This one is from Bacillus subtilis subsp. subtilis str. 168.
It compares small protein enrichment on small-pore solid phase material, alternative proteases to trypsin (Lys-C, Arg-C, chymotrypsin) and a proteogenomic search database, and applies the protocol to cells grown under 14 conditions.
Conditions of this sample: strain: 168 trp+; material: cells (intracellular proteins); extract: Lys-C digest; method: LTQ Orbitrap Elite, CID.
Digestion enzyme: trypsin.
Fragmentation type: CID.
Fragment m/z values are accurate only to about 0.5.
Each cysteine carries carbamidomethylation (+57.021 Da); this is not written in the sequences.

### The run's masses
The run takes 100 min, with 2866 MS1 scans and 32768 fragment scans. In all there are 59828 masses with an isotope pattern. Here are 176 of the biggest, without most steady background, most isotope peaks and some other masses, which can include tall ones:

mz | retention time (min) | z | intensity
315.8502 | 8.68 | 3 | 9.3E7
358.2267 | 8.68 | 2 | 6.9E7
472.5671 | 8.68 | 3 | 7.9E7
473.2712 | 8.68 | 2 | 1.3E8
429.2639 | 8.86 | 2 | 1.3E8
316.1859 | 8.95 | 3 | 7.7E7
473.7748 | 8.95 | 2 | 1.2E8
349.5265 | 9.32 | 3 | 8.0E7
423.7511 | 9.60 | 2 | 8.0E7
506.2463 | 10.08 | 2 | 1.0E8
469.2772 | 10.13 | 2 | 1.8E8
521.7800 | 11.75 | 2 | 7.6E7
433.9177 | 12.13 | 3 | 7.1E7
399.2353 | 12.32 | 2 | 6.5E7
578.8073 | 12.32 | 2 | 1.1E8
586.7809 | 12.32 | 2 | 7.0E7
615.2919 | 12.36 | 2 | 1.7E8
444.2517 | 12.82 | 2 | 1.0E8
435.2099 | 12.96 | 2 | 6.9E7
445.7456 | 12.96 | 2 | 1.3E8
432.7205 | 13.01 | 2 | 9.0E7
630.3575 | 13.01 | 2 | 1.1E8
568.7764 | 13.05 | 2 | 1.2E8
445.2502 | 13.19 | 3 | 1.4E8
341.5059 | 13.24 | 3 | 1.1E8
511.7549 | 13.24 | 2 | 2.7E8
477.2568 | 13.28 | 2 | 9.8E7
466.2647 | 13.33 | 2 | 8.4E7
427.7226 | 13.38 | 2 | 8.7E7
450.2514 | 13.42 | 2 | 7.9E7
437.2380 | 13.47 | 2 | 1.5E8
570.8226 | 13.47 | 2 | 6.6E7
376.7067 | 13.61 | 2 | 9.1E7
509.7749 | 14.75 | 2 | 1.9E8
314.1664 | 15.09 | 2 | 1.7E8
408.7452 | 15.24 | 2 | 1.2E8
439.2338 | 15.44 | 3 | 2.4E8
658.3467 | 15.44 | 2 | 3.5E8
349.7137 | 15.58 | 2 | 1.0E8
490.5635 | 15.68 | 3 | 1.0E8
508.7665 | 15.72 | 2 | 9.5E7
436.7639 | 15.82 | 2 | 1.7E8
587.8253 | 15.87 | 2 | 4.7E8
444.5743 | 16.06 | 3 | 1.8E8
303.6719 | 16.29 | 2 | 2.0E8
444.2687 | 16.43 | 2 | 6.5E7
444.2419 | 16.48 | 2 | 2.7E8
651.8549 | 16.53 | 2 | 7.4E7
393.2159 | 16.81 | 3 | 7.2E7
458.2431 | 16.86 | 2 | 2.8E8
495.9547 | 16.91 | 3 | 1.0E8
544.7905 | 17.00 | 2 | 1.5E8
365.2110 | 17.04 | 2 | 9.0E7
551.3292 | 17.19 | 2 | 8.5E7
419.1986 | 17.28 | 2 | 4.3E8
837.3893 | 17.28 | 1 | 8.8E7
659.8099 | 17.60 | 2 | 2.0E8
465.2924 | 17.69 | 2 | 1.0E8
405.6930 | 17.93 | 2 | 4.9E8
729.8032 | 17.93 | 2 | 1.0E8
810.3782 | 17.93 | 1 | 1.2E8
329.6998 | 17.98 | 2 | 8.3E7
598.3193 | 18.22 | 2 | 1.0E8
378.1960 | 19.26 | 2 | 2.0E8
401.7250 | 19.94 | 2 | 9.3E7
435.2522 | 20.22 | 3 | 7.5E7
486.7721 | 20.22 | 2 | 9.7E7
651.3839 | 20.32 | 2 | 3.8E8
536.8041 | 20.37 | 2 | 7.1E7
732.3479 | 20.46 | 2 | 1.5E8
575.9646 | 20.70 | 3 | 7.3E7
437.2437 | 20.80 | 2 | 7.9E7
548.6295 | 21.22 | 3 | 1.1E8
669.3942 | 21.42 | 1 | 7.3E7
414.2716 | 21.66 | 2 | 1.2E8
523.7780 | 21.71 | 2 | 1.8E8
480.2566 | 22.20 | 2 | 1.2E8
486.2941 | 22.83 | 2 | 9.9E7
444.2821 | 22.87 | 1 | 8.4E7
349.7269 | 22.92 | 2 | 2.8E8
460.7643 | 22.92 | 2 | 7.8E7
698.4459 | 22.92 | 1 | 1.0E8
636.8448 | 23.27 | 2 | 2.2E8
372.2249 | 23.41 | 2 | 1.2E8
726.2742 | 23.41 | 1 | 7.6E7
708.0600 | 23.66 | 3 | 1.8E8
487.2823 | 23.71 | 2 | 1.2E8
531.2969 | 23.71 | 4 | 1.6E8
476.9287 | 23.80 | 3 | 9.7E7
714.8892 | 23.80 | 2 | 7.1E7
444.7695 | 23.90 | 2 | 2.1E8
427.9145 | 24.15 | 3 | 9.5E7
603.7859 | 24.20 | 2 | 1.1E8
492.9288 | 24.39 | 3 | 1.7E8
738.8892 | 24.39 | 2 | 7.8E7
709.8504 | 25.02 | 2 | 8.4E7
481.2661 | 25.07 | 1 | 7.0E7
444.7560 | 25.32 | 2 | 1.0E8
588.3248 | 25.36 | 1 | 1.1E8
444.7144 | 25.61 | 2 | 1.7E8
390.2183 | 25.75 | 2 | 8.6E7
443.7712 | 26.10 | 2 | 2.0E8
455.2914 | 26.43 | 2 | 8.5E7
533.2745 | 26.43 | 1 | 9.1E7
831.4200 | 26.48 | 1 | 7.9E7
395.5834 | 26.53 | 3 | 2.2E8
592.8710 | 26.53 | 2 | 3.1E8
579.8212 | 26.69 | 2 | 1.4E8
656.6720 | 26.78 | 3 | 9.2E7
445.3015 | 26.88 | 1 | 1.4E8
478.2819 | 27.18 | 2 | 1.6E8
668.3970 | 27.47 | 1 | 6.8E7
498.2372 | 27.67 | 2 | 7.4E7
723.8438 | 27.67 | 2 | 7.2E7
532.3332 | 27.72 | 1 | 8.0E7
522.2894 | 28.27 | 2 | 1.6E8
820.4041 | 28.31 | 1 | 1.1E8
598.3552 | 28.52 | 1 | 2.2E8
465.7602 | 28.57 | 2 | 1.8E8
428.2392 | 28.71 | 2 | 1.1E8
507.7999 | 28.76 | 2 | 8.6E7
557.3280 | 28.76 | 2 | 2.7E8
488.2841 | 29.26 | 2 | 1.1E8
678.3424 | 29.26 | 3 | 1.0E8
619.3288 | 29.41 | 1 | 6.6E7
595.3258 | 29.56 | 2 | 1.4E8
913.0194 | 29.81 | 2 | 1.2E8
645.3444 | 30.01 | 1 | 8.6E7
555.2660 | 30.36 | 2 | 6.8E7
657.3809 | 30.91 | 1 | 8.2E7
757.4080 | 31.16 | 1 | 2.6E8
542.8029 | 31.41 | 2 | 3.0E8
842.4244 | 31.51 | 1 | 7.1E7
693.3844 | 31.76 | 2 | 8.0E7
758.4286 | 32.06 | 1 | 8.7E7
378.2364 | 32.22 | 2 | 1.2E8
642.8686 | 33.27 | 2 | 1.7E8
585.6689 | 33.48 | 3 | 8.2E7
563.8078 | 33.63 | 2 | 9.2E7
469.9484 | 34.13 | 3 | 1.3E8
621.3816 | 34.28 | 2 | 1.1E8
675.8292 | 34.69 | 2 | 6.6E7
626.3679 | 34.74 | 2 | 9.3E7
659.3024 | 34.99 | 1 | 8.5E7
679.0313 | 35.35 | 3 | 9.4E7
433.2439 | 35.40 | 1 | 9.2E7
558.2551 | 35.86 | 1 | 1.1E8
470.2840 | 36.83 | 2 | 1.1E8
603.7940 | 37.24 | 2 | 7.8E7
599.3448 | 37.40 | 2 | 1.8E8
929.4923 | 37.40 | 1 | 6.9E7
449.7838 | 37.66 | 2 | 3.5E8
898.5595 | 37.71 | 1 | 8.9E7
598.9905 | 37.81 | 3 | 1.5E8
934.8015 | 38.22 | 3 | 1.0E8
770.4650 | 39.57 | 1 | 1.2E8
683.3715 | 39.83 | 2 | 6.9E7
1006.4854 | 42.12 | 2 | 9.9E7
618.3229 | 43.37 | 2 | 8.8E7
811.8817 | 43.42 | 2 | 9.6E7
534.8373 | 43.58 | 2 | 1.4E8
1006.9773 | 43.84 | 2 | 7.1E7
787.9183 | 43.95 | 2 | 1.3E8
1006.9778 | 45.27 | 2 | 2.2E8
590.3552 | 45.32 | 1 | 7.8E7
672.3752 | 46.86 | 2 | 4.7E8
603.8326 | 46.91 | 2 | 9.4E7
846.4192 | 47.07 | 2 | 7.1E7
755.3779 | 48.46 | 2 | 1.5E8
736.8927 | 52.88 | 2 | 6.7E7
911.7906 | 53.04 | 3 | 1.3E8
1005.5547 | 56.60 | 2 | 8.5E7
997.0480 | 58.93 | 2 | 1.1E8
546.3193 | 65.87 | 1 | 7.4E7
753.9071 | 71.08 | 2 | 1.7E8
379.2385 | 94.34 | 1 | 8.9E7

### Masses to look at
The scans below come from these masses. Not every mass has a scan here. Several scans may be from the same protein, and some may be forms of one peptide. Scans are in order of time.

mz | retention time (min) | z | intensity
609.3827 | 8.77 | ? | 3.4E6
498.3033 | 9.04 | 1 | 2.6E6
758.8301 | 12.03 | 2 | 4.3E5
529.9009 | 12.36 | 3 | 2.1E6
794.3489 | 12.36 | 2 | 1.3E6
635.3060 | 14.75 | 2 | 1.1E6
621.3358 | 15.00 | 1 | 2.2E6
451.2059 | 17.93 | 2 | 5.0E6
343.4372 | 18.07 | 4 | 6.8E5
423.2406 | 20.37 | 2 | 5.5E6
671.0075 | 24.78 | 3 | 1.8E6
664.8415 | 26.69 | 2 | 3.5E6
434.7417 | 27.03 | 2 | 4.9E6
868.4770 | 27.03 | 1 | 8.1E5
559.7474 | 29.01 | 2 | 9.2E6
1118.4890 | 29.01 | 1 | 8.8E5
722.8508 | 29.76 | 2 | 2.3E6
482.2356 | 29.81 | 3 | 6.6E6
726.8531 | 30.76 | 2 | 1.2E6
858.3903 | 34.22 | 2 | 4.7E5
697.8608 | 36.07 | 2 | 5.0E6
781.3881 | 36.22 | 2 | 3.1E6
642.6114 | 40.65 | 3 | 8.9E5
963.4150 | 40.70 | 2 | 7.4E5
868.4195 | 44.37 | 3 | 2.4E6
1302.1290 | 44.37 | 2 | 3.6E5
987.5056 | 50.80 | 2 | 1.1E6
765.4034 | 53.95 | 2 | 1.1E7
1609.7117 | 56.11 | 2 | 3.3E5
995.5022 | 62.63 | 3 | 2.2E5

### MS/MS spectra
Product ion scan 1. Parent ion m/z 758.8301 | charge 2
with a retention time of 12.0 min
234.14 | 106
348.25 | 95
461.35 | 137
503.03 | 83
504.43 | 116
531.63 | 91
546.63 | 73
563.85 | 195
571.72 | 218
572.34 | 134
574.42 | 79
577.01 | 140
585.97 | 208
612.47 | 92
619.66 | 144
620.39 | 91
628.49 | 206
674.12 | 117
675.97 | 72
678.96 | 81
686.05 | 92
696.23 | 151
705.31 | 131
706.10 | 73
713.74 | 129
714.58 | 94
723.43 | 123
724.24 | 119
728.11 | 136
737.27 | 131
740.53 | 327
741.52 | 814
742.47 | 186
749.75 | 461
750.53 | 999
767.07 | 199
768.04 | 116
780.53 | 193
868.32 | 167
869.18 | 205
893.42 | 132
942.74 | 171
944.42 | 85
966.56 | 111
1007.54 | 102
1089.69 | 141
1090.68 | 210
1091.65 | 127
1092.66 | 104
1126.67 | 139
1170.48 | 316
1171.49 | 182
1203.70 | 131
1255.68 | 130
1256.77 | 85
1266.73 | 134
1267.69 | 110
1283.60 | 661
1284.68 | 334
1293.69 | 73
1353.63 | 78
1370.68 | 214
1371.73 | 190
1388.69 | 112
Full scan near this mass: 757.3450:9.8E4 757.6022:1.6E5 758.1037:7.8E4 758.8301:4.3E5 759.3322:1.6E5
Peak labels: 780.53 y6, 966.56 y8 +GE, 1126.67 y9 +C, 563.85 y9^2+, 1255.68 y10 +E, 628.49 y10^2+, 678.96 y11^2+ +T, 737.27 b6, 893.42 b7 +R, 1007.54 b8 +N, 504.43 b8^2+, 1170.48 b9 +Y, 585.97 b9^2+, 1283.60 b10 +I, 1370.68 b11 +S, 686.05 b11^2+, 1353.63 b11-17, 234.14 y2 or a2, 749.75 p-18^2+, 1171.49 b9 isotope, 1256.77 y10 isotope, 1284.68 b10 isotope, 1371.73 b11 isotope
Putative peptide: CTECGERNYISK [0.99]
Source protein: Large ribosomal subunit protein bL33A (rpmGA, P56849)

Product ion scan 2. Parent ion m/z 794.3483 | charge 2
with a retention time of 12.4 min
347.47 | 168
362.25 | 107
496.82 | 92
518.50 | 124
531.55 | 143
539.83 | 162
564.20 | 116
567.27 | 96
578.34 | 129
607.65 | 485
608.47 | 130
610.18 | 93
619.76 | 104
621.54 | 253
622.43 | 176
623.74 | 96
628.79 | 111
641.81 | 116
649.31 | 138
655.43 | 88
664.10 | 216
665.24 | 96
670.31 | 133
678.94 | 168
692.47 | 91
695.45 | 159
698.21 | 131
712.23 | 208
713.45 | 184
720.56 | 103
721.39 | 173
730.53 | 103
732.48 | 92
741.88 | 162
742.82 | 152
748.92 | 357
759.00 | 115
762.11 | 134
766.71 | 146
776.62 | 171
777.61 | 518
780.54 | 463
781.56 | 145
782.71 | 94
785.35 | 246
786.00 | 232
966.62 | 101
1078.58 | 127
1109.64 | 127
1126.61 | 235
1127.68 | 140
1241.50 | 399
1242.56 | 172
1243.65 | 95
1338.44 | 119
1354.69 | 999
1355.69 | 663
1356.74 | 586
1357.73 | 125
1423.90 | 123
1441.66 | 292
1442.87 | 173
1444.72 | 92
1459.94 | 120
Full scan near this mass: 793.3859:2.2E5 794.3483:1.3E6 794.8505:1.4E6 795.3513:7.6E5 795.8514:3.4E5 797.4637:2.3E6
Compared with scan 1, this peptide measures about 71.04 Da heavier. The peaks in common include that scan's y6, y8, y9 and y11^2+. Shifted by that mass: that scan's b8 to 1078.58 (b9 here), b9 to 1241.50 (b10 here), b10 to 1354.69 (b11 here), b11 to 1441.66 (b12 here).
Peak labels: 347.47 y3 +ISK, 780.54 y6 +RNY, 966.62 y8 +GE, 1126.61 y9 +C, 1356.74 y11 +TE, 678.94 y11^2+, 759.00 y12^2+ +C, 1078.58 b9, 1241.50 b10 +Y, 1354.69 b11 +I, 1441.66 b12 +S, 1109.64 y9-17, 785.35 p-18^2+, 781.56 y6 isotope, 1127.68 y9 isotope, 1242.56 b10 isotope, 1355.69 b11 isotope, 1357.73 y11 isotope
Putative peptide: ACTECGERNYISK [0.99]
Source protein: Large ribosomal subunit protein bL33A (rpmGA, P56849)

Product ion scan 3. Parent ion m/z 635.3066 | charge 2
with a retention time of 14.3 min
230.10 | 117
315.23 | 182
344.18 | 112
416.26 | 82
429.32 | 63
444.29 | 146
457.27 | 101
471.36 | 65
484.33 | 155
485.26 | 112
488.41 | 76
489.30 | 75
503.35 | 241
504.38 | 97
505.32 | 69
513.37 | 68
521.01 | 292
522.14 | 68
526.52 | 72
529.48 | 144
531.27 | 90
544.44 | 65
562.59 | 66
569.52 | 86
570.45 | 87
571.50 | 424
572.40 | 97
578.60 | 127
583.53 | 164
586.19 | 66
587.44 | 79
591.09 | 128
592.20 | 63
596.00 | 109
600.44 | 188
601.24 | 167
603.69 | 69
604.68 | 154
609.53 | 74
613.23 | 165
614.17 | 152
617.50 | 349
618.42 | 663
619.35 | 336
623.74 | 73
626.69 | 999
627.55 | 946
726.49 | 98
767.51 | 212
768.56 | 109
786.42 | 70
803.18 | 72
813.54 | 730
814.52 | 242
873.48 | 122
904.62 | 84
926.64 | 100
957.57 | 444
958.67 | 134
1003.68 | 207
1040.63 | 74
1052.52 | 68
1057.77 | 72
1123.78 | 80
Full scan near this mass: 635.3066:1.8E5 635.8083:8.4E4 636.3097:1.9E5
Peak labels: 484.33 y4, 613.23 y5 +E, 726.49 y6 +L, 813.54 y7 +S, 926.64 y8 +I, 1040.63 y9 +N, 521.01 y9^2+, 578.60 y10^2+ +D, 230.10 b2 +ND, 344.18 b3 +N, 457.27 b4 +I, 544.44 b5 +S, 786.42 b7 +LE, 1052.52 b9 +HE, 429.32 a4, 626.69 p-18^2+, 814.52 y7 isotope
Putative peptide: NDNISLEHEAK [0.99]
Source protein: Iron-sulfur cluster assembly protein SufB (sufB, O32162)

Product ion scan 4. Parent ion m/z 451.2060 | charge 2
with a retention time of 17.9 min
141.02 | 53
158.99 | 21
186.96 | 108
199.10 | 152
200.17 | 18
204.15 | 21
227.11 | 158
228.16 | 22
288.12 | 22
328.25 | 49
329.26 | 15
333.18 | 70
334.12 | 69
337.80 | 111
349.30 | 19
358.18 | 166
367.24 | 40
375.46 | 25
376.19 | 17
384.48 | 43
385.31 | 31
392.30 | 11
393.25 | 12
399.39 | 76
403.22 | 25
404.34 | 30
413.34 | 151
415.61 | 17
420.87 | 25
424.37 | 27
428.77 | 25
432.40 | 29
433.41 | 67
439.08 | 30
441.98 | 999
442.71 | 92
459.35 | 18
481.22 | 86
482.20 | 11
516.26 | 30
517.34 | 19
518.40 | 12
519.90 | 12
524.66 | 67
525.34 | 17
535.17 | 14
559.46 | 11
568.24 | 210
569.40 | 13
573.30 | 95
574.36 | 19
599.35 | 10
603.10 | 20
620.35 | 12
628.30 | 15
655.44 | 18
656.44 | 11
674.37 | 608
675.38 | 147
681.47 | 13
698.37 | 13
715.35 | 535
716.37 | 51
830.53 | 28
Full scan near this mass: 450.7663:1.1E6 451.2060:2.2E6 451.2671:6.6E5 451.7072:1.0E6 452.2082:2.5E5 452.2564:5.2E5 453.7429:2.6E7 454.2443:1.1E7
Peak labels: 204.15 y2 +GK, 367.24 y3 +Y, 481.22 y4 +N, 568.24 y5 +S, 715.35 y6 +F, 358.18 y6^2+, 186.96 b2 +AD, 334.12 b3 +F, 403.22 b4-18, 158.99 a2, 441.98 p-18^2+, 482.20 y4 isotope, 569.40 y5 isotope, 716.37 y6 isotope
Putative peptide: ADFSNYGK [0.99]
Source protein: Cell wall-associated protease (wprA, P54423)

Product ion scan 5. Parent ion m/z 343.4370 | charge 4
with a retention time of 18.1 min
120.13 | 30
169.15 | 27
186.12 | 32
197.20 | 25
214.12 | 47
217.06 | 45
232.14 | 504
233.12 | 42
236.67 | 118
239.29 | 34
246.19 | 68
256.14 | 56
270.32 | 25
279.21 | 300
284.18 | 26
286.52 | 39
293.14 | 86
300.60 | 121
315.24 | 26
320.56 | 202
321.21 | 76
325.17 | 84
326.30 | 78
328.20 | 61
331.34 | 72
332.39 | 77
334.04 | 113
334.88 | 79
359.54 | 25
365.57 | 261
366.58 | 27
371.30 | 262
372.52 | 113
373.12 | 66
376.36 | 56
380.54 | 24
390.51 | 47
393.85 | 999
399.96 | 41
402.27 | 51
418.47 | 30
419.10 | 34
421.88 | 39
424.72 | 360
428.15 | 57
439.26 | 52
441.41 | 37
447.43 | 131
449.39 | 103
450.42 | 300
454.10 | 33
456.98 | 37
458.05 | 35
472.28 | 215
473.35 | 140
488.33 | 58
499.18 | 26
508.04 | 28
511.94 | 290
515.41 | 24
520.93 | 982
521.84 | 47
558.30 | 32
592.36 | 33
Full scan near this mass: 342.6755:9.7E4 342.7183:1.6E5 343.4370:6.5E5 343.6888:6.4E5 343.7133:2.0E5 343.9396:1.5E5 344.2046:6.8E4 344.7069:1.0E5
Peak labels: 232.14 y2 +GR, 331.34 y3 +V, 592.36 y5 +NF, 365.57 y6^2+ +H, 393.85 y7^2+ +G, 450.42 y8^2+ +L, 300.60 y8^3+, 424.72 y11^3+ +RTD, 256.14 b2 +VR, 472.28 b4 +TD, 236.67 b4^2+, 293.14 b5^2+ +L, 447.43 b8^2+ +GHN, 520.93 b9^2+ +F, 511.94 b9-18^2+, 120.13 F immonium
Putative peptide: VRTDLGHNFVGR [0.99]
Source protein: Cell wall-associated protease (wprA, P54423)

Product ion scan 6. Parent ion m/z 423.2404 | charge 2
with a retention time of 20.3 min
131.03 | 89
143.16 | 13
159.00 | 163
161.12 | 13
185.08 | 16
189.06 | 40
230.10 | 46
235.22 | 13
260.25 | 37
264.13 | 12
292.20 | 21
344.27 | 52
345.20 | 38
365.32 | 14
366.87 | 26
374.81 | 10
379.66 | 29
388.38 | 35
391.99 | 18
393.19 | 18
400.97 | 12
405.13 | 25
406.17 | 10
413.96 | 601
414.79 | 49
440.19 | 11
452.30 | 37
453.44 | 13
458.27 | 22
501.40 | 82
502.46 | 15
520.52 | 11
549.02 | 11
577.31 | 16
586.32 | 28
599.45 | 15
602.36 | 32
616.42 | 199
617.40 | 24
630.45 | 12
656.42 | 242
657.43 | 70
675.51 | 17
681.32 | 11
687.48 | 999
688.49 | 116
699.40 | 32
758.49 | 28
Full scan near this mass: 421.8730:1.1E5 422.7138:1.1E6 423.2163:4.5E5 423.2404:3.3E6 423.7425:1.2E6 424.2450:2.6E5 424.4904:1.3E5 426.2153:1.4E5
Peak labels: 260.25 y2 +LK, 388.38 y3 +Q, 501.40 y4 +L, 616.42 y5 +D, 687.48 y6 +A, 344.27 y6^2+, 758.49 y7 +A, 159.00 b2 +SA, 230.10 b3 +A, 345.20 b4 +D, 458.27 b5 +L, 586.32 b6 +Q, 699.40 b7 +L, 131.03 a2, 413.96 p-18^2+, 502.46 y4 isotope, 617.40 y5 isotope, 688.49 y6 isotope
Putative peptide: SAADLQLK [0.50] / SAADIQLK [0.50]
I/L variants: identical fragment masses.
Source protein: Cell wall-associated protease (wprA, P54423)

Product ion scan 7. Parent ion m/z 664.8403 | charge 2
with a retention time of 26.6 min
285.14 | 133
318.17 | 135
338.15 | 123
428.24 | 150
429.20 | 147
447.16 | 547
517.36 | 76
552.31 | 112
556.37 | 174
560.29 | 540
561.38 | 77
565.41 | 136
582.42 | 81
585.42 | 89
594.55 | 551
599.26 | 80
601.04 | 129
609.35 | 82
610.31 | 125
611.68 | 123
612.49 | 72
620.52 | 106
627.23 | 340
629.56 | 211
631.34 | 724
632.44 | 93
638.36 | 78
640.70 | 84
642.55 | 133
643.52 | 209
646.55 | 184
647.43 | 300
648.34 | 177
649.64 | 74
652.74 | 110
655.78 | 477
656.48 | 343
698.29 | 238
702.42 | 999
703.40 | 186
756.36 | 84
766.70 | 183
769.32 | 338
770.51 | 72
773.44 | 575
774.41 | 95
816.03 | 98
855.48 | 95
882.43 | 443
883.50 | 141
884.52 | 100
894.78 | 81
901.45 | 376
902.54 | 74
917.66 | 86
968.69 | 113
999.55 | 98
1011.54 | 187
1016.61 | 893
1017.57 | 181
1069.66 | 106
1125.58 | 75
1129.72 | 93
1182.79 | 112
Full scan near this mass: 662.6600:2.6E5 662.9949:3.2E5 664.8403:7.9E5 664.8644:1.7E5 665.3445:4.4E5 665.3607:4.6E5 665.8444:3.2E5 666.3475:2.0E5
Peak labels: 318.17 y3 +NGK, 447.16 y4 +E, 560.29 y5 +L, 631.34 y6 +A, 702.42 y7 +A, 773.44 y8 +A, 901.45 y9 +Q, 1016.61 y10 +D, 1129.72 y11 +I, 565.41 y11^2+, 601.04 y12^2+ +A, 629.56 y13^2+ +G, 428.24 b5, 627.23 b7 +QA, 698.29 b8 +A, 769.32 b9 +A, 882.43 b10 +L, 1011.54 b11 +E, 1125.58 b12 +N, 756.36 y8-17, 609.35 b7-18, 610.31 b7-17, 285.14 a4, 599.26 a7, 556.37 b6 or y11-18^2+, 655.78 p-18^2+, 561.38 y5 isotope, 632.44 y6 isotope, 703.40 y7 isotope, 770.51 b9 isotope, 774.41 y8 isotope, 902.54 y9 isotope, 1017.57 y10 isotope
Putative peptide: AGAIDQAAALENGK [0.99]
Source protein: Cell wall-associated protease (wprA, P54423)

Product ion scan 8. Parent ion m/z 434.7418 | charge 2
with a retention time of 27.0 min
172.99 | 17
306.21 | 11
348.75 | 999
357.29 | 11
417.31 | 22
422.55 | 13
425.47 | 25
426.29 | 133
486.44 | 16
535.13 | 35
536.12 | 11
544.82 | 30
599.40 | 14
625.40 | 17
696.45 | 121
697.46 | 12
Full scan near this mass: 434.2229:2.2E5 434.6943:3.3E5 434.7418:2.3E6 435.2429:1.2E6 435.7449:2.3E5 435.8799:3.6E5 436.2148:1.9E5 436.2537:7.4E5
Peak labels: 357.29 y3 +IPK, 696.45 y6 +PIE, 348.75 y6^2+, 697.46 y6 isotope
Putative peptide: GDPIEIPK [0.99]
Source protein: Cell wall-associated protease (wprA, P54423)

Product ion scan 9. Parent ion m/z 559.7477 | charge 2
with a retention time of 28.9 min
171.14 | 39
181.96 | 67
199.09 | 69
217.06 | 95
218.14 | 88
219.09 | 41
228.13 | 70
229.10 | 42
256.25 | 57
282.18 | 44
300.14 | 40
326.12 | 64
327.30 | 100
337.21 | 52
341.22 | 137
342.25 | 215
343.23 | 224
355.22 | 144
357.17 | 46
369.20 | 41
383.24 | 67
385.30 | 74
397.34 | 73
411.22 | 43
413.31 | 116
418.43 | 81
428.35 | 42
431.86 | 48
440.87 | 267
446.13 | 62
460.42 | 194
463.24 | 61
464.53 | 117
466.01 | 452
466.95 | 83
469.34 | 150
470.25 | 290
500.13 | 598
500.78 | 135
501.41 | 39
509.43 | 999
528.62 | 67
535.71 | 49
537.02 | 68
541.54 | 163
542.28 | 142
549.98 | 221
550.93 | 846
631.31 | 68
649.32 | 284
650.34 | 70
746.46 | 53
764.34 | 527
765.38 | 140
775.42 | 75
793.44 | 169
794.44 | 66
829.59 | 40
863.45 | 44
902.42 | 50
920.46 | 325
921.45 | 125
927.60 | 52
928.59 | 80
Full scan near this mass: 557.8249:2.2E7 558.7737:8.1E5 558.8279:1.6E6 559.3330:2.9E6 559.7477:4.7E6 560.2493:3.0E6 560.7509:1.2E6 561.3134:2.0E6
Peak labels: 326.12 y3 +SGY, 463.24 y4 +H, 649.32 y5 +W, 764.34 y6 +D, 863.45 y7 +V, 920.46 y8 +G, 509.43 y9^2+ +P, 199.09 b2 +TP, 256.25 b3 +G, 355.22 b4 +V, 470.25 b5 +D, 793.44 b7 +WH, 440.87 b8^2+ +S, 469.34 b9^2+ +G, 631.31 y5-18, 902.42 y8-18, 337.21 b4-18, 775.42 b7-18, 171.14 a2, 228.13 a3, 327.30 a4, 550.93 p-18^2+, 650.34 y5 isotope, 765.38 y6 isotope, 794.44 b7 isotope, 921.45 y8 isotope
Putative peptide: TPGVDWHSGY [0.99]
Source protein: Cell wall-associated protease (wprA, P54423)

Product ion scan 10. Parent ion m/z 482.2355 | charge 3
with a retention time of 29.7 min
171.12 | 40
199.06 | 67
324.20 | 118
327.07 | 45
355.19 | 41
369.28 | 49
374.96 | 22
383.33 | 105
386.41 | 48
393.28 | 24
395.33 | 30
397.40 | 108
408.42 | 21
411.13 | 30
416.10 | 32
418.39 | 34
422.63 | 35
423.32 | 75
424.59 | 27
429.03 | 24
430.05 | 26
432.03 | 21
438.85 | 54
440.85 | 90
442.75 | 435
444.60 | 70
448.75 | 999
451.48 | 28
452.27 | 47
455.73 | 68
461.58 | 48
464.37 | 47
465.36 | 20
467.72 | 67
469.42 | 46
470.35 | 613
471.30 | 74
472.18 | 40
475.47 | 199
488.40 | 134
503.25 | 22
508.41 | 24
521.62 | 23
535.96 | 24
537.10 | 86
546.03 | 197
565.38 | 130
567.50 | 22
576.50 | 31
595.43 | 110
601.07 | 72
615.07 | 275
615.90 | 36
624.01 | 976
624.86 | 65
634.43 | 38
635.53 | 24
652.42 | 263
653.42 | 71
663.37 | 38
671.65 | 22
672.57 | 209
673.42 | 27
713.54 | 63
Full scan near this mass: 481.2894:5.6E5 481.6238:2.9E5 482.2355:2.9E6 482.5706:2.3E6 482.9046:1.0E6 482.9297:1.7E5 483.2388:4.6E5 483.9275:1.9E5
Compared with scan 9, the neutral mass is about 326.20 Da heavier. The peaks in common include that scan's b4, b5 and b8^2+. Shifted by that mass, divided by the ion's charge: scan 9's y3 to 652.42 (y6 here), y9^2+ to 672.57 (y12^2+ here).
Peak labels: 508.41 y4, 565.38 y5 +G, 652.42 y6 +S, 488.40 y8^2+ +WH, 546.03 y9^2+ +D, 595.43 y10^2+ +V, 624.01 y11^2+ +G, 672.57 y12^2+ +P, 448.75 y12^3+, 355.19 b4, 470.35 b5 +D, 440.85 b8^2+ +WHS, 537.10 y9-18^2+, 615.07 y11-18^2+, 397.40 b7^2+ or y10^3+, 471.30 b5 isotope, 653.42 y6 isotope
Putative peptide: TPGVDWHSGYGRL [0.99]
Source protein: Cell wall-associated protease (wprA, P54423)

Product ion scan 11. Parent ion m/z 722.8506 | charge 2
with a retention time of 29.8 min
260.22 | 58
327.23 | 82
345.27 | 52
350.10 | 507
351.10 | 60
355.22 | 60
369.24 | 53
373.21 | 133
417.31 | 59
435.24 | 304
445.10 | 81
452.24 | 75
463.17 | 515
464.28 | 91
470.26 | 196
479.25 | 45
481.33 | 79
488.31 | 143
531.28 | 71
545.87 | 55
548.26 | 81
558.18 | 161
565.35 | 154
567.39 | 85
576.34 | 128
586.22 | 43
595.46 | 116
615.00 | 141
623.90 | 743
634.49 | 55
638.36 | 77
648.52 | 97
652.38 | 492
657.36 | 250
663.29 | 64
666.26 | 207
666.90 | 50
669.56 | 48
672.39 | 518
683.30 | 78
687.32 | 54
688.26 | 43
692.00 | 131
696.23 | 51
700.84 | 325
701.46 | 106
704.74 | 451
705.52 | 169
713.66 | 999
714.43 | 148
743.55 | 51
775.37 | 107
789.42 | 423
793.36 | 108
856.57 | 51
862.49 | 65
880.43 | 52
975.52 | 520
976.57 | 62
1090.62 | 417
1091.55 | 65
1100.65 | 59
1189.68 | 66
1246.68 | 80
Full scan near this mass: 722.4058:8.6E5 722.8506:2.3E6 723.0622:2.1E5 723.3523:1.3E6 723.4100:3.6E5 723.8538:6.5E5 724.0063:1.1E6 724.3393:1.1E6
Same neutral mass as scan 10, in a different charge state and at about the same time. The peaks in common include scan 10's b5, y5, y6, y8^2+, y9^2+, y10^2+, y11^2+ and y12^2+.
Peak labels: 345.27 y3 +GRL, 565.35 y5 +GY, 652.38 y6 +S, 789.42 y7 +H, 975.52 y8 +W, 488.31 y8^2+, 1090.62 y9 +D, 545.87 y9^2+, 1189.68 y10 +V, 595.46 y10^2+, 1246.68 y11 +G, 623.90 y11^2+, 672.39 y12^2+ +P, 355.22 b4, 470.26 b5 +D, 793.36 b7 +WH, 880.43 b8 +S, 1100.65 b10 +GY, 657.36 b12^2+ +GR, 548.26 y5-17, 634.49 y6-18, 479.25 y8-18^2+, 615.00 y11-18^2+, 452.24 b5-18, 638.36 b6-18, 775.37 b7-18, 862.49 b8-18, 327.23 a4 or y3-18, 713.66 p-18^2+, 976.57 y8 isotope, 1091.55 y9 isotope
Putative peptide: TPGVDWHSGYGRL [0.99]
Source protein: Cell wall-associated protease (wprA, P54423)

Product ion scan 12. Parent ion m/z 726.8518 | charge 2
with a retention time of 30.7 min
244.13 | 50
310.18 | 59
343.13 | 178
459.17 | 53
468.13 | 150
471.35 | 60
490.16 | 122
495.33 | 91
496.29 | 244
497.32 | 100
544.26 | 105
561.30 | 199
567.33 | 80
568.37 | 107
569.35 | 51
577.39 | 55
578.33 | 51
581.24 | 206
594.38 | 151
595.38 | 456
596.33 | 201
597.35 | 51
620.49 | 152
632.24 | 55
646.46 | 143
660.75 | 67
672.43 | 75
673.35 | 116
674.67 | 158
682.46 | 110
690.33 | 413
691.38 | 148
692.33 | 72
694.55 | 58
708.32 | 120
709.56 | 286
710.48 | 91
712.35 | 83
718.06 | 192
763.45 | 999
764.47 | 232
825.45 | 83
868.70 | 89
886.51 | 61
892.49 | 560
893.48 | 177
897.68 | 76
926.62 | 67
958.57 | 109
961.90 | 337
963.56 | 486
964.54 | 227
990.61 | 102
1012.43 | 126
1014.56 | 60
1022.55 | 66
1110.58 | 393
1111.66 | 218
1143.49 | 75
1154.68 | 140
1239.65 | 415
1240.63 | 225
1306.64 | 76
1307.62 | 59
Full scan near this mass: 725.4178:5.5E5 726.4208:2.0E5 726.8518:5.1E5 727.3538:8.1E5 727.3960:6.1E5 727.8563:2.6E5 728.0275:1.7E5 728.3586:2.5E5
Peak labels: 310.18 y2 +YK, 567.33 y4 +QE, 763.45 y6 +PV, 892.49 y7 +E, 963.56 y8 +A, 1110.58 y9 +F, 1239.65 y10 +E, 620.49 y10^2+, 343.13 b3 +NVE, 490.16 b4 +F, 561.30 b5 +A, 690.33 b6 +E, 886.51 b8 +PV, 1014.56 b9 +Q, 1143.49 b10 +E, 1306.64 b11 +Y, 544.26 b5-17, 672.43 b6-18, 673.35 b6-17, 718.06 p-18^2+, 691.38 b6 isotope, 764.47 y6 isotope, 893.48 y7 isotope, 964.54 y8 isotope, 1111.66 y9 isotope, 1240.63 y10 isotope, 1307.62 b11 isotope
Putative peptide: NVEFAEPVQEYK [0.99]
Source protein: Cell wall-associated protease (wprA, P54423)

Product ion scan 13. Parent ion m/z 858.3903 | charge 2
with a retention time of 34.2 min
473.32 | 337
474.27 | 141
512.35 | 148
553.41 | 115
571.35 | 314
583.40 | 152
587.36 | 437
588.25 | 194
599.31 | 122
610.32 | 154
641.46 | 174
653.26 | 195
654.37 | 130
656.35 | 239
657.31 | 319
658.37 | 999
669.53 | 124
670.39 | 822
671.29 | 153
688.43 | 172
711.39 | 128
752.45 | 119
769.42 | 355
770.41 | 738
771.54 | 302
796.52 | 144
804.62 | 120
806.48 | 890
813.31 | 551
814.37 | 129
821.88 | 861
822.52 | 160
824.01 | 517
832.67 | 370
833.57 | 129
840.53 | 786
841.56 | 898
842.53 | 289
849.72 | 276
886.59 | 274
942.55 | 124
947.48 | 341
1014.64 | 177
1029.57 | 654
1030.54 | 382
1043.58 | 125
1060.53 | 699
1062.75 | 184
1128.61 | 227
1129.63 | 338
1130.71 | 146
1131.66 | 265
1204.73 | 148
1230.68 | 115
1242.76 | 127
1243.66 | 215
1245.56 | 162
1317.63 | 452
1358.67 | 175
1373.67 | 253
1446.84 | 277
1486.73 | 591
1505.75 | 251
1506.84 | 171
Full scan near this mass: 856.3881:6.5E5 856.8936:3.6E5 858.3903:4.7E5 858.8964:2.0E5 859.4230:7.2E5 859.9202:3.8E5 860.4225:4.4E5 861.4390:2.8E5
Peak labels: 571.35 y5, 813.31 y8 +NGA, 942.55 y9 +E, 1029.57 y10 +S, 1128.61 y11 +V, 1243.66 y12 +D, 1358.67 y13 +D, 1505.75 y14 +F, 473.32 b4, 553.41 y5-18, 669.53 b6-18, 849.72 p-18^2+, 474.27 b4 isotope, 814.37 y8 isotope, 1030.54 y10 isotope, 1506.84 y14 isotope
Putative peptide: PLFDDVSENGASSSYK [0.99]
Source protein: Cell wall-associated protease (wprA, P54423)

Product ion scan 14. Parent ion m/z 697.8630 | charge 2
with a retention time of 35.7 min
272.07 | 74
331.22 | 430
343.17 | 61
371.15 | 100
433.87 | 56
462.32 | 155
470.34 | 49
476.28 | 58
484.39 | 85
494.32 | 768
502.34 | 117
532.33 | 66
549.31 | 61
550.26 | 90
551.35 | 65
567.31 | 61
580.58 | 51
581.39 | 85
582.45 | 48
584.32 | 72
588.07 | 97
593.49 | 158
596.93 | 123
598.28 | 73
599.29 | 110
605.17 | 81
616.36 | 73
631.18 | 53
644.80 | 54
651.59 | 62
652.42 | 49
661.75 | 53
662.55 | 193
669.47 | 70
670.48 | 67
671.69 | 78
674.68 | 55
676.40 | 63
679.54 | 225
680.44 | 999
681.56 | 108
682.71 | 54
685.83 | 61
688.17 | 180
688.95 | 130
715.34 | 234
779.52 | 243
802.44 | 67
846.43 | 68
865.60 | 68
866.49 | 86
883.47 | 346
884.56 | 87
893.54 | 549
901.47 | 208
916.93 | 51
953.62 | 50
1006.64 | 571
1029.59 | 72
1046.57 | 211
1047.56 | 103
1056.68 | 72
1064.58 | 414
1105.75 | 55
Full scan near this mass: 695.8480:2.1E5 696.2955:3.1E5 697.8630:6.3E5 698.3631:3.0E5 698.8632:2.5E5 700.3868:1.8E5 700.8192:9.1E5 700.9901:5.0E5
Peak labels: 331.22 y3 +PSK, 494.32 y4 +Y, 593.49 y5 +V, 680.44 y6 +S, 779.52 y7 +V, 893.54 y8 +N, 1006.64 y9 +L, 1105.75 y10 +V, 596.93 y11^2+ +S, 502.34 b5, 616.36 b6 +N, 715.34 b7 +V, 802.44 b8 +S, 901.47 b9 +V, 1064.58 b10 +Y, 476.28 y4-18, 588.07 y11-18^2+, 272.07 b3-18, 371.15 b4-18, 484.39 b5-18, 598.28 b6-18, 599.29 b6-17, 883.47 b9-18, 1046.57 b10-18, 681.56 y6 isotope, 884.56 b9-18 isotope
Putative peptide: SDSVLNVSVYPSK [0.99]
Source protein: Cell wall-associated protease (wprA, P54423)

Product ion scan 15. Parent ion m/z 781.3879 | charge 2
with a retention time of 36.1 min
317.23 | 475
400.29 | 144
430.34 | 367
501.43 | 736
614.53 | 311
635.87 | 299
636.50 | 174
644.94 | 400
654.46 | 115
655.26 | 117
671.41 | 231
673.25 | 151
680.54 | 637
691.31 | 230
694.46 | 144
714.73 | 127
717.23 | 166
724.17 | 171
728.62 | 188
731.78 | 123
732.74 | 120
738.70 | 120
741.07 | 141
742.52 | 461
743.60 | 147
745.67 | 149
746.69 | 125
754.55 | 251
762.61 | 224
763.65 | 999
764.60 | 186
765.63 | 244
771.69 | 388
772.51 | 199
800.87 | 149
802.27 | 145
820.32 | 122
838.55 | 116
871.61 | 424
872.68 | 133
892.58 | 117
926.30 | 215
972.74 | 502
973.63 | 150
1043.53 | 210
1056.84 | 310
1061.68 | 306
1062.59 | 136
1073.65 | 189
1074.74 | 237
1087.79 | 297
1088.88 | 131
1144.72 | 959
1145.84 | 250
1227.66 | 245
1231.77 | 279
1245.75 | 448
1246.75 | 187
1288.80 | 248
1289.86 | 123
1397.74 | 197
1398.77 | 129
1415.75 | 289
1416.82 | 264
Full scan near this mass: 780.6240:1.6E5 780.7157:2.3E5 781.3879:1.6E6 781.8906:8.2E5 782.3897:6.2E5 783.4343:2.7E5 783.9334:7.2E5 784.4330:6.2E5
Peak labels: 317.23 y3 +GIK, 430.34 y4 +L, 501.43 y5 +A, 614.53 y6 +I, 742.52 y7 +Q, 871.61 y8 +E, 972.74 y9 +T, 1087.79 y10 +D, 1144.72 y11 +G, 1231.77 y12 +S, 1288.80 y13 +G, 644.94 y13^2+, 680.54 y14^2+ +A, 724.17 y15^2+ +S, 691.31 b8, 820.32 b9 +E, 1061.68 b11 +QI, 1245.75 b13 +AL, 1415.75 b15 +GI, 400.29 b5-18, 673.25 b8-18, 1043.53 b11-18, 1227.66 b13-18, 1397.74 b15-18, 743.60 y7 isotope, 872.68 y8 isotope, 973.63 y9 isotope, 1062.59 b11 isotope, 1088.88 y10 isotope, 1145.84 y11 isotope, 1246.75 b13 isotope, 1289.86 y13 isotope, 1416.82 b15 isotope
Putative peptide: DSAGSGDTEQIALGIK [0.99]
Source protein: Cell wall-associated protease (wprA, P54423)

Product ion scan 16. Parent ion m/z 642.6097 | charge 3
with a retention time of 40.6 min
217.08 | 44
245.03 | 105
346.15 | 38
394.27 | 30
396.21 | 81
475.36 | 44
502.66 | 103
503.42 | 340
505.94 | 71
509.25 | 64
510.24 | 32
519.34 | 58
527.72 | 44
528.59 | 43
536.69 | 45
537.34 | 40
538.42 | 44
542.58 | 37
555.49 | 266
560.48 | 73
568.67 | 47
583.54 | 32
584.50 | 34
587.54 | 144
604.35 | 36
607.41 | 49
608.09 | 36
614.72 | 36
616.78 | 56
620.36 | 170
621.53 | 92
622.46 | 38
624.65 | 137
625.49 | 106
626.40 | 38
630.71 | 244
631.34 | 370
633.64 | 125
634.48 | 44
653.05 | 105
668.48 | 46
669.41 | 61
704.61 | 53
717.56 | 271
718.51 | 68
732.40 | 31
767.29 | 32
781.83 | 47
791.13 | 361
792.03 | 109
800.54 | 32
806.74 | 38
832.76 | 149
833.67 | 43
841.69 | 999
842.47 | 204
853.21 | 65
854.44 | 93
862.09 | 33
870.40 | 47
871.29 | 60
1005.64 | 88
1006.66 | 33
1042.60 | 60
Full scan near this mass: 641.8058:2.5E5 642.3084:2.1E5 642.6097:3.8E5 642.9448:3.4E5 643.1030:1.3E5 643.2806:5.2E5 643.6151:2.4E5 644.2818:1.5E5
Peak labels: 519.34 y5, 620.36 y6 +T, 767.29 y7 +F, 854.44 y8 +S, 505.94 y9^2+ +R, 587.54 y10^2+ +Y, 653.05 y11^2+ +M, 717.56 y12^2+ +E, 791.13 y13^2+ +F, 841.69 y14^2+ +T, 245.03 b2 +DE, 346.15 b3 +T, 862.09 b14^2+, 217.08 a2, 832.76 y14-18^2+ or y14-17^2+, 621.53 y6 isotope
Putative peptide: DETFEMYRSFTAEDGK [0.99]
Source protein: Cell wall-associated protease (wprA, P54423)

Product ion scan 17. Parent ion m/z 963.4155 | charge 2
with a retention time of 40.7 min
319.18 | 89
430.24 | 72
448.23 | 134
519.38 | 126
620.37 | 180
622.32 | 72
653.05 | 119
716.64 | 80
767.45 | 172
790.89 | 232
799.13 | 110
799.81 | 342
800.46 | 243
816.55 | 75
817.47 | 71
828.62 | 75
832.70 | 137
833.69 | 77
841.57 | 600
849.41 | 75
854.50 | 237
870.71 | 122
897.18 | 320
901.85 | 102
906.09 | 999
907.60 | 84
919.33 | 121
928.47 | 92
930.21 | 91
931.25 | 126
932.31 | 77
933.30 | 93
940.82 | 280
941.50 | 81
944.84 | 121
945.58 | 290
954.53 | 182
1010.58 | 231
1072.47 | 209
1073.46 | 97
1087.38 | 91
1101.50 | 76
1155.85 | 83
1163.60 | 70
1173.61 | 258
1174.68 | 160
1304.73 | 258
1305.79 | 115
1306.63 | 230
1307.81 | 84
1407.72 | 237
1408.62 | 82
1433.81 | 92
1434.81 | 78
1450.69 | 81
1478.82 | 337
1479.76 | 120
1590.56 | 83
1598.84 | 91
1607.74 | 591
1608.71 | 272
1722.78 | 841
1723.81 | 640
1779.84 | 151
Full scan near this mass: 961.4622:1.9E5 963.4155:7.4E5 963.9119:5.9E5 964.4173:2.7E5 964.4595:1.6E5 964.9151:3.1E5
The same neutral mass as scan 16, at another charge and at about the same time. The peaks in common include that scan's y5, y6, y7, y8, y11^2+, y13^2+ and y14^2+.
Peak labels: 319.18 y3 +DGK, 448.23 y4 +E, 519.38 y5 +A, 620.37 y6 +T, 767.45 y7 +F, 854.50 y8 +S, 1010.58 y9 +R, 1173.61 y10 +Y, 1304.73 y11 +M, 653.05 y11^2+, 1433.81 y12 +E, 790.89 y13^2+ +F, 841.57 y14^2+ +T, 906.09 y15^2+ +E, 622.32 b5, 1072.47 b8 +MYR, 1306.63 b10 +SF, 1407.72 b11 +T, 1478.82 b12 +A, 1607.74 b13 +E, 1722.78 b14 +D, 1779.84 b15 +G, 430.24 y4-18, 897.18 y15-18^2+, 1450.69 a12, 954.53 p-18^2+, 1073.46 b8 isotope, 1174.68 y10 isotope, 1305.79 y11 isotope, 1307.81 b10 isotope, 1408.62 b11 isotope, 1434.81 y12 isotope, 1479.76 b12 isotope, 1608.71 b13 isotope, 1723.81 b14 isotope
Putative peptide: DETFEMYRSFTAEDGK [0.99]
Source protein: Cell wall-associated protease (wprA, P54423)

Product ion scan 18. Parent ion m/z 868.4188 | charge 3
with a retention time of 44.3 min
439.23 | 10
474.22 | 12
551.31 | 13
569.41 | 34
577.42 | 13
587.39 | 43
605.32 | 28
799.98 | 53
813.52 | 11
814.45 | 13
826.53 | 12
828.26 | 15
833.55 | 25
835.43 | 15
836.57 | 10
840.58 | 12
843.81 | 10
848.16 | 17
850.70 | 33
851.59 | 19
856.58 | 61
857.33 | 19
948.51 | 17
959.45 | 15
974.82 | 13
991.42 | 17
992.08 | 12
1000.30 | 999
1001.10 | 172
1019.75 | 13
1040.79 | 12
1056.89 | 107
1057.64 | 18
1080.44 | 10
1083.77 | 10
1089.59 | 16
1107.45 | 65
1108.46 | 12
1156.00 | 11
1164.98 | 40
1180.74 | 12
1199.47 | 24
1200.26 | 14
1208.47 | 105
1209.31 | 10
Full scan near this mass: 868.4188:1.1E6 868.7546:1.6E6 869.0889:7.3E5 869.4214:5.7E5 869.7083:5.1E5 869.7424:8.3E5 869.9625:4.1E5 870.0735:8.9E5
Peak labels: 1000.30 y17^2+, 1056.89 y18^2+ +I, 1107.45 y19^2+ +T, 1164.98 y20^2+ +D, 1208.47 y21^2+ +S, 605.32 b6, 587.39 b6-18
Putative peptide: STSDTIPYNEILNDNISLEHEAK [0.90]
Source protein: Iron-sulfur cluster assembly protein SufB (sufB, O32162)

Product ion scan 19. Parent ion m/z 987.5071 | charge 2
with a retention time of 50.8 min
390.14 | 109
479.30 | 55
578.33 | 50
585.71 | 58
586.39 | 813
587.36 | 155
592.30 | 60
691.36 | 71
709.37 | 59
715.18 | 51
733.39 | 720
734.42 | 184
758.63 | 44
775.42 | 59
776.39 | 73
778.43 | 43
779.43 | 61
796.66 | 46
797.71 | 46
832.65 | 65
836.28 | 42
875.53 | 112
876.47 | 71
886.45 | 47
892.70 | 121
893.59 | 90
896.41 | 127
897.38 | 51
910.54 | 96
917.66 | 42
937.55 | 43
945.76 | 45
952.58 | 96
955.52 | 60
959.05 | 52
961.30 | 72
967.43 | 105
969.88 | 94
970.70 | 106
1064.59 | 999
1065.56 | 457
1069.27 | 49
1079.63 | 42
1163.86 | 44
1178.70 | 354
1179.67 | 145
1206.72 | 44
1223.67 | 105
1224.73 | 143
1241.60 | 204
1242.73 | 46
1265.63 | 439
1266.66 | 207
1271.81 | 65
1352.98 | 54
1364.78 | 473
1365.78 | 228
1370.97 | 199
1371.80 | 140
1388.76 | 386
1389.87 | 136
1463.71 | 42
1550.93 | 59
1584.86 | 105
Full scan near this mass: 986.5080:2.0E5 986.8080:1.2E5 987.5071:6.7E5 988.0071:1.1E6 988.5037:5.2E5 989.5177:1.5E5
Peak labels: 390.14 y3 +NEK, 586.39 y5 +PV, 733.39 y6 +F, 896.41 y7 +Y, 967.43 y8 +A, 1064.59 y9 +P, 1178.70 y10 +N, 1265.63 y11 +S, 1364.78 y12 +V, 1463.71 y13 +V, 1550.93 y14 +S, 832.65 y15^2+ +L, 709.37 b6, 910.54 b8 +SN, 1241.60 b11 +PAY, 1388.76 b12 +F, 1584.86 b14 +PV, 592.30 b5-18, 691.36 b6-18, 778.43 b7-18, 779.43 b7-17, 1223.67 b11-18, 1224.73 b11-17, 587.36 y5 isotope, 734.42 y6 isotope, 897.38 y7 isotope, 1065.56 y9 isotope, 1179.67 y10 isotope, 1242.73 b11 isotope, 1266.66 y11 isotope, 1365.78 y12 isotope, 1389.87 b12 isotope
Putative peptide: YFLSVVSNPAYFPVNEK [0.99]
Source protein: Dipeptide-binding protein DppE (dppE, P26906)

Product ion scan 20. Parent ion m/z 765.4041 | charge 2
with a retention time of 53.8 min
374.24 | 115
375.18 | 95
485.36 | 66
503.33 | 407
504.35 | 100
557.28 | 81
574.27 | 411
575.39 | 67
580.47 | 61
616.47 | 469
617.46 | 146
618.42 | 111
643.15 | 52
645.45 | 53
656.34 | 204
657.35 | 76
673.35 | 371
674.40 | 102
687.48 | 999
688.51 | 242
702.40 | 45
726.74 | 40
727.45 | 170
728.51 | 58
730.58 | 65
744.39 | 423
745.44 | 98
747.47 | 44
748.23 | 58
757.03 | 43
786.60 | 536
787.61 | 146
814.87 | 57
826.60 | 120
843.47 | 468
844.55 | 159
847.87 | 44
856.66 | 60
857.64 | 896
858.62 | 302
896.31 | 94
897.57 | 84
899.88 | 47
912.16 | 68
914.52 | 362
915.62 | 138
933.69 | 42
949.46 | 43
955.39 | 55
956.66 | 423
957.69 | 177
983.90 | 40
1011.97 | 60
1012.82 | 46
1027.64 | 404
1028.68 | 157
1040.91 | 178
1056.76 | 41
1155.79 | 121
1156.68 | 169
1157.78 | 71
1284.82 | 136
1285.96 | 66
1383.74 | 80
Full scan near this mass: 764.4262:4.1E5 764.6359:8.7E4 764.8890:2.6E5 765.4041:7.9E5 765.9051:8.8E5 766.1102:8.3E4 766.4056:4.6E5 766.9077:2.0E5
Peak labels: 374.24 y3 +LNK, 616.47 y5 +LE, 730.58 y6 +N, 1156.68 b10, 1383.74 b12 +LN, 503.33 y4 or b4, 897.57 y8-17 or b8-17, 914.52 b8 or y8, 1027.64 y9 or b9, 617.46 y5 isotope, 1157.78 b10 isotope
Putative peptide: [Acetyl]-MTNNILANLELNK [0.40] / VEDRDQIGNISRK [0.20] / [Acetyl]-MTNNIALNLELNK [0.15]
Source protein: DNA methylase N-4/N-6 domain-containing protein (J5227_18360, A0A8I1WIK8), if the peptide is right

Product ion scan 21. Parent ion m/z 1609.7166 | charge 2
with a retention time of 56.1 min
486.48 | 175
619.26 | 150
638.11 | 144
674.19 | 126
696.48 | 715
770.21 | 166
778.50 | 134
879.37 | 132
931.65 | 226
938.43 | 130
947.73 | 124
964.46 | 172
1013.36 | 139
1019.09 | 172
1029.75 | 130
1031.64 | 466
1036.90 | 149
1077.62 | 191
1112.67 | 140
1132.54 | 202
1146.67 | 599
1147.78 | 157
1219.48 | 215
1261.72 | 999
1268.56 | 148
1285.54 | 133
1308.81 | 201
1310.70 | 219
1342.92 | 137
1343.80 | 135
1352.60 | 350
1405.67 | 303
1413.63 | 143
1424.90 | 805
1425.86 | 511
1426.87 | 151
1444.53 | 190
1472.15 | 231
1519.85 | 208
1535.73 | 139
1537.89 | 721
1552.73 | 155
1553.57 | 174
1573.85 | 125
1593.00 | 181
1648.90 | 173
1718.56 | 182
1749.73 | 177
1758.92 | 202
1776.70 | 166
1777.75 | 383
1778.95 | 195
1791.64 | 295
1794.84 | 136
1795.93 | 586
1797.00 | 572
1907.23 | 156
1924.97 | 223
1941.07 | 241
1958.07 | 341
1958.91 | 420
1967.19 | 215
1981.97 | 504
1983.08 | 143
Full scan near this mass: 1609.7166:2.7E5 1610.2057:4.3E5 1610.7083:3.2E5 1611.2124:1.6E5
Peak labels: 486.48 y4, 696.48 y6 +PI, 1031.64 y9 +YGD, 1146.67 y10 +D, 1261.72 y11 +D, 1424.90 y12 +Y, 1537.89 y13 +L, 1795.93 y15 +EE, 1924.97 y16 +E, 1981.97 y17 +G, 1077.62 y19^2+ +DG, 1308.81 y23^2+, 879.37 b8, 1552.73 b15, 1794.84 b17 +EL, 1958.07 b18 +Y, 1519.85 y13-18, 1648.90 y14-18, 1405.67 b14-18, 938.43 a9, 1147.78 y10 isotope, 1425.86 y12 isotope, 1553.57 b15 isotope, 1797.00 y15 isotope, 1958.91 b18 isotope, 1983.08 y17 isotope
Putative peptide: TADDISFESVDGGEEELYDDYGDPIEIPK [0.90]
Source protein: Cell wall-associated protease (wprA, P54423)

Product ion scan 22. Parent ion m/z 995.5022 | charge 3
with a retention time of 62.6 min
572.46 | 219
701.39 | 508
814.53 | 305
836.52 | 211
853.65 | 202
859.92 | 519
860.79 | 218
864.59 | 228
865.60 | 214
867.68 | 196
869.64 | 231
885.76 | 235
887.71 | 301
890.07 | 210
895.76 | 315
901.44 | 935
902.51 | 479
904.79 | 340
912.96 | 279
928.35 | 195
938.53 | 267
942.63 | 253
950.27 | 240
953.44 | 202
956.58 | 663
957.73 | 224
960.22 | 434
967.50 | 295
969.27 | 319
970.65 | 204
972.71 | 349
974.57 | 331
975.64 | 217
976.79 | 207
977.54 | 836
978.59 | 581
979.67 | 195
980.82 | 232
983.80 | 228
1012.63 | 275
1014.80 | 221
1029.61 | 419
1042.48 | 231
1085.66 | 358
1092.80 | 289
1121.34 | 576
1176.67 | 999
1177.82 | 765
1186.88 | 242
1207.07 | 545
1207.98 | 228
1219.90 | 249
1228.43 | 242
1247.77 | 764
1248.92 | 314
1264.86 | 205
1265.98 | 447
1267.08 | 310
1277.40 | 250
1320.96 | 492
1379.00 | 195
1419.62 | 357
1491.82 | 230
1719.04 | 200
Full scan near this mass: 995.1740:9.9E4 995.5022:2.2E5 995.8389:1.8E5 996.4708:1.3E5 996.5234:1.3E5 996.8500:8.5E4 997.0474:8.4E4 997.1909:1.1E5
Peak labels: 572.46 y4, 701.39 y5 +E, 814.53 y6 +I, 901.44 y7 +S, 1029.61 y8 +Q, 1176.67 y9 +F, 1247.77 y10 +A, 1491.82 y12 +DE, 956.58 b9, 1379.00 b13, 869.64 b16^2+ +N[Deamidated]DE, 1042.48 b19^2+ +AFQ, 1207.07 b22^2+ +SIE, 1264.86 b23^2+ +D, 1012.63 y8-17, 1219.90 y21-18^2+, 938.53 b9-18, 1419.62 b25^2+ or y25-18^2+, 902.51 y7 isotope, 957.73 b9 isotope, 1177.82 y9 isotope, 1248.92 y10 isotope
Putative peptide: ETIANTLGRPLVLN[Deamidated]DEAFQSIEDYFK [0.65] / ETIAN[Deamidated]TLGRPLVLNDEAFQSIEDYFK [0.15]
Same sequence; the site is what is uncertain.
Source protein: Putative competence-damage inducible protein (cinA, P46323), if the peptide is right

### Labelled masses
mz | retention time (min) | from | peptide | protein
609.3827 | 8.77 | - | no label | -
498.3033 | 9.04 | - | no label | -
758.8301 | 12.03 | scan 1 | CTECGERNYISK | rpmGA
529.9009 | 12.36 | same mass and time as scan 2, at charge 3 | ACTECGERNYISK | rpmGA
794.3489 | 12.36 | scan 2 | ACTECGERNYISK | rpmGA
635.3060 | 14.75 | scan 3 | NDNISLEHEAK | sufB
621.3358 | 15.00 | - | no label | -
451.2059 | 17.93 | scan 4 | ADFSNYGK | wprA
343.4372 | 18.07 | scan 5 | VRTDLGHNFVGR | wprA
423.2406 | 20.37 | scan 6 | SAADLQLK (I or L uncertain) | wprA
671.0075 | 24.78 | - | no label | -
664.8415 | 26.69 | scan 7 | AGAIDQAAALENGK | wprA
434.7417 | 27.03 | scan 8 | GDPIEIPK | wprA
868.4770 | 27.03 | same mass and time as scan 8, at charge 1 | GDPIEIPK | wprA
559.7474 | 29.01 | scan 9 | TPGVDWHSGY | wprA
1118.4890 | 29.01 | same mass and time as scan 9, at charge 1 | TPGVDWHSGY | wprA
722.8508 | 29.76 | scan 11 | TPGVDWHSGYGRL | wprA
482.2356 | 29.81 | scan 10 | TPGVDWHSGYGRL | wprA
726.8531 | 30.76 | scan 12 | NVEFAEPVQEYK | wprA
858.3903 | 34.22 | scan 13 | PLFDDVSENGASSSYK | wprA
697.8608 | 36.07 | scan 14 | SDSVLNVSVYPSK | wprA
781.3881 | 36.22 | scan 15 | DSAGSGDTEQIALGIK | wprA
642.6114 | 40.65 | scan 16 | DETFEMYRSFTAEDGK | wprA
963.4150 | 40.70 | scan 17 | DETFEMYRSFTAEDGK | wprA
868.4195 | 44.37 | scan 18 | STSDTIPYNEILNDNISLEHEAK | sufB
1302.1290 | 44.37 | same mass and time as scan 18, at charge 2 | STSDTIPYNEILNDNISLEHEAK | sufB
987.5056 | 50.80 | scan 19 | YFLSVVSNPAYFPVNEK | dppE
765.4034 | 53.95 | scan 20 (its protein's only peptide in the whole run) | [Acetyl]-MTNNILANLELNK (only a guess) | DNA methylase N-4/N-6 domain-containing protein (A0A8I1WIK8), if the peptide is right (rests on one peptide)
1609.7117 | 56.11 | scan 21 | TADDISFESVDGGEEELYDDYGDPIEIPK | wprA
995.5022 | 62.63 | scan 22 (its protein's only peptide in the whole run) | ETIANTLGRPLVLN[Deamidated]DEAFQSIEDYFK (uncertain) | cinA, if the peptide is right (rests on one peptide)

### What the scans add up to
- Scans 1 and 2: 2 peptides of Large ribosomal subunit protein bL33A (rpmGA, P56849). These scans cover residues 8-20 of its 49 residues.
- Scans 3 and 18: 2 peptides of Iron-sulfur cluster assembly protein SufB (sufB, O32162). These scans cover residues 384-406 of its 465 residues.
- Scans 4, 5, 6, 7, 8, 9, 10, 11, 12, 13, 14, 15, 16, 17 and 21: 13 peptides of Cell wall-associated protease (wprA, P54423). These scans cover residues 32-45, 81-93, 99-114, 243-258, 400-411, 476-487, 531-546, 616-623, 682-723 and 730-737 of its 894 residues.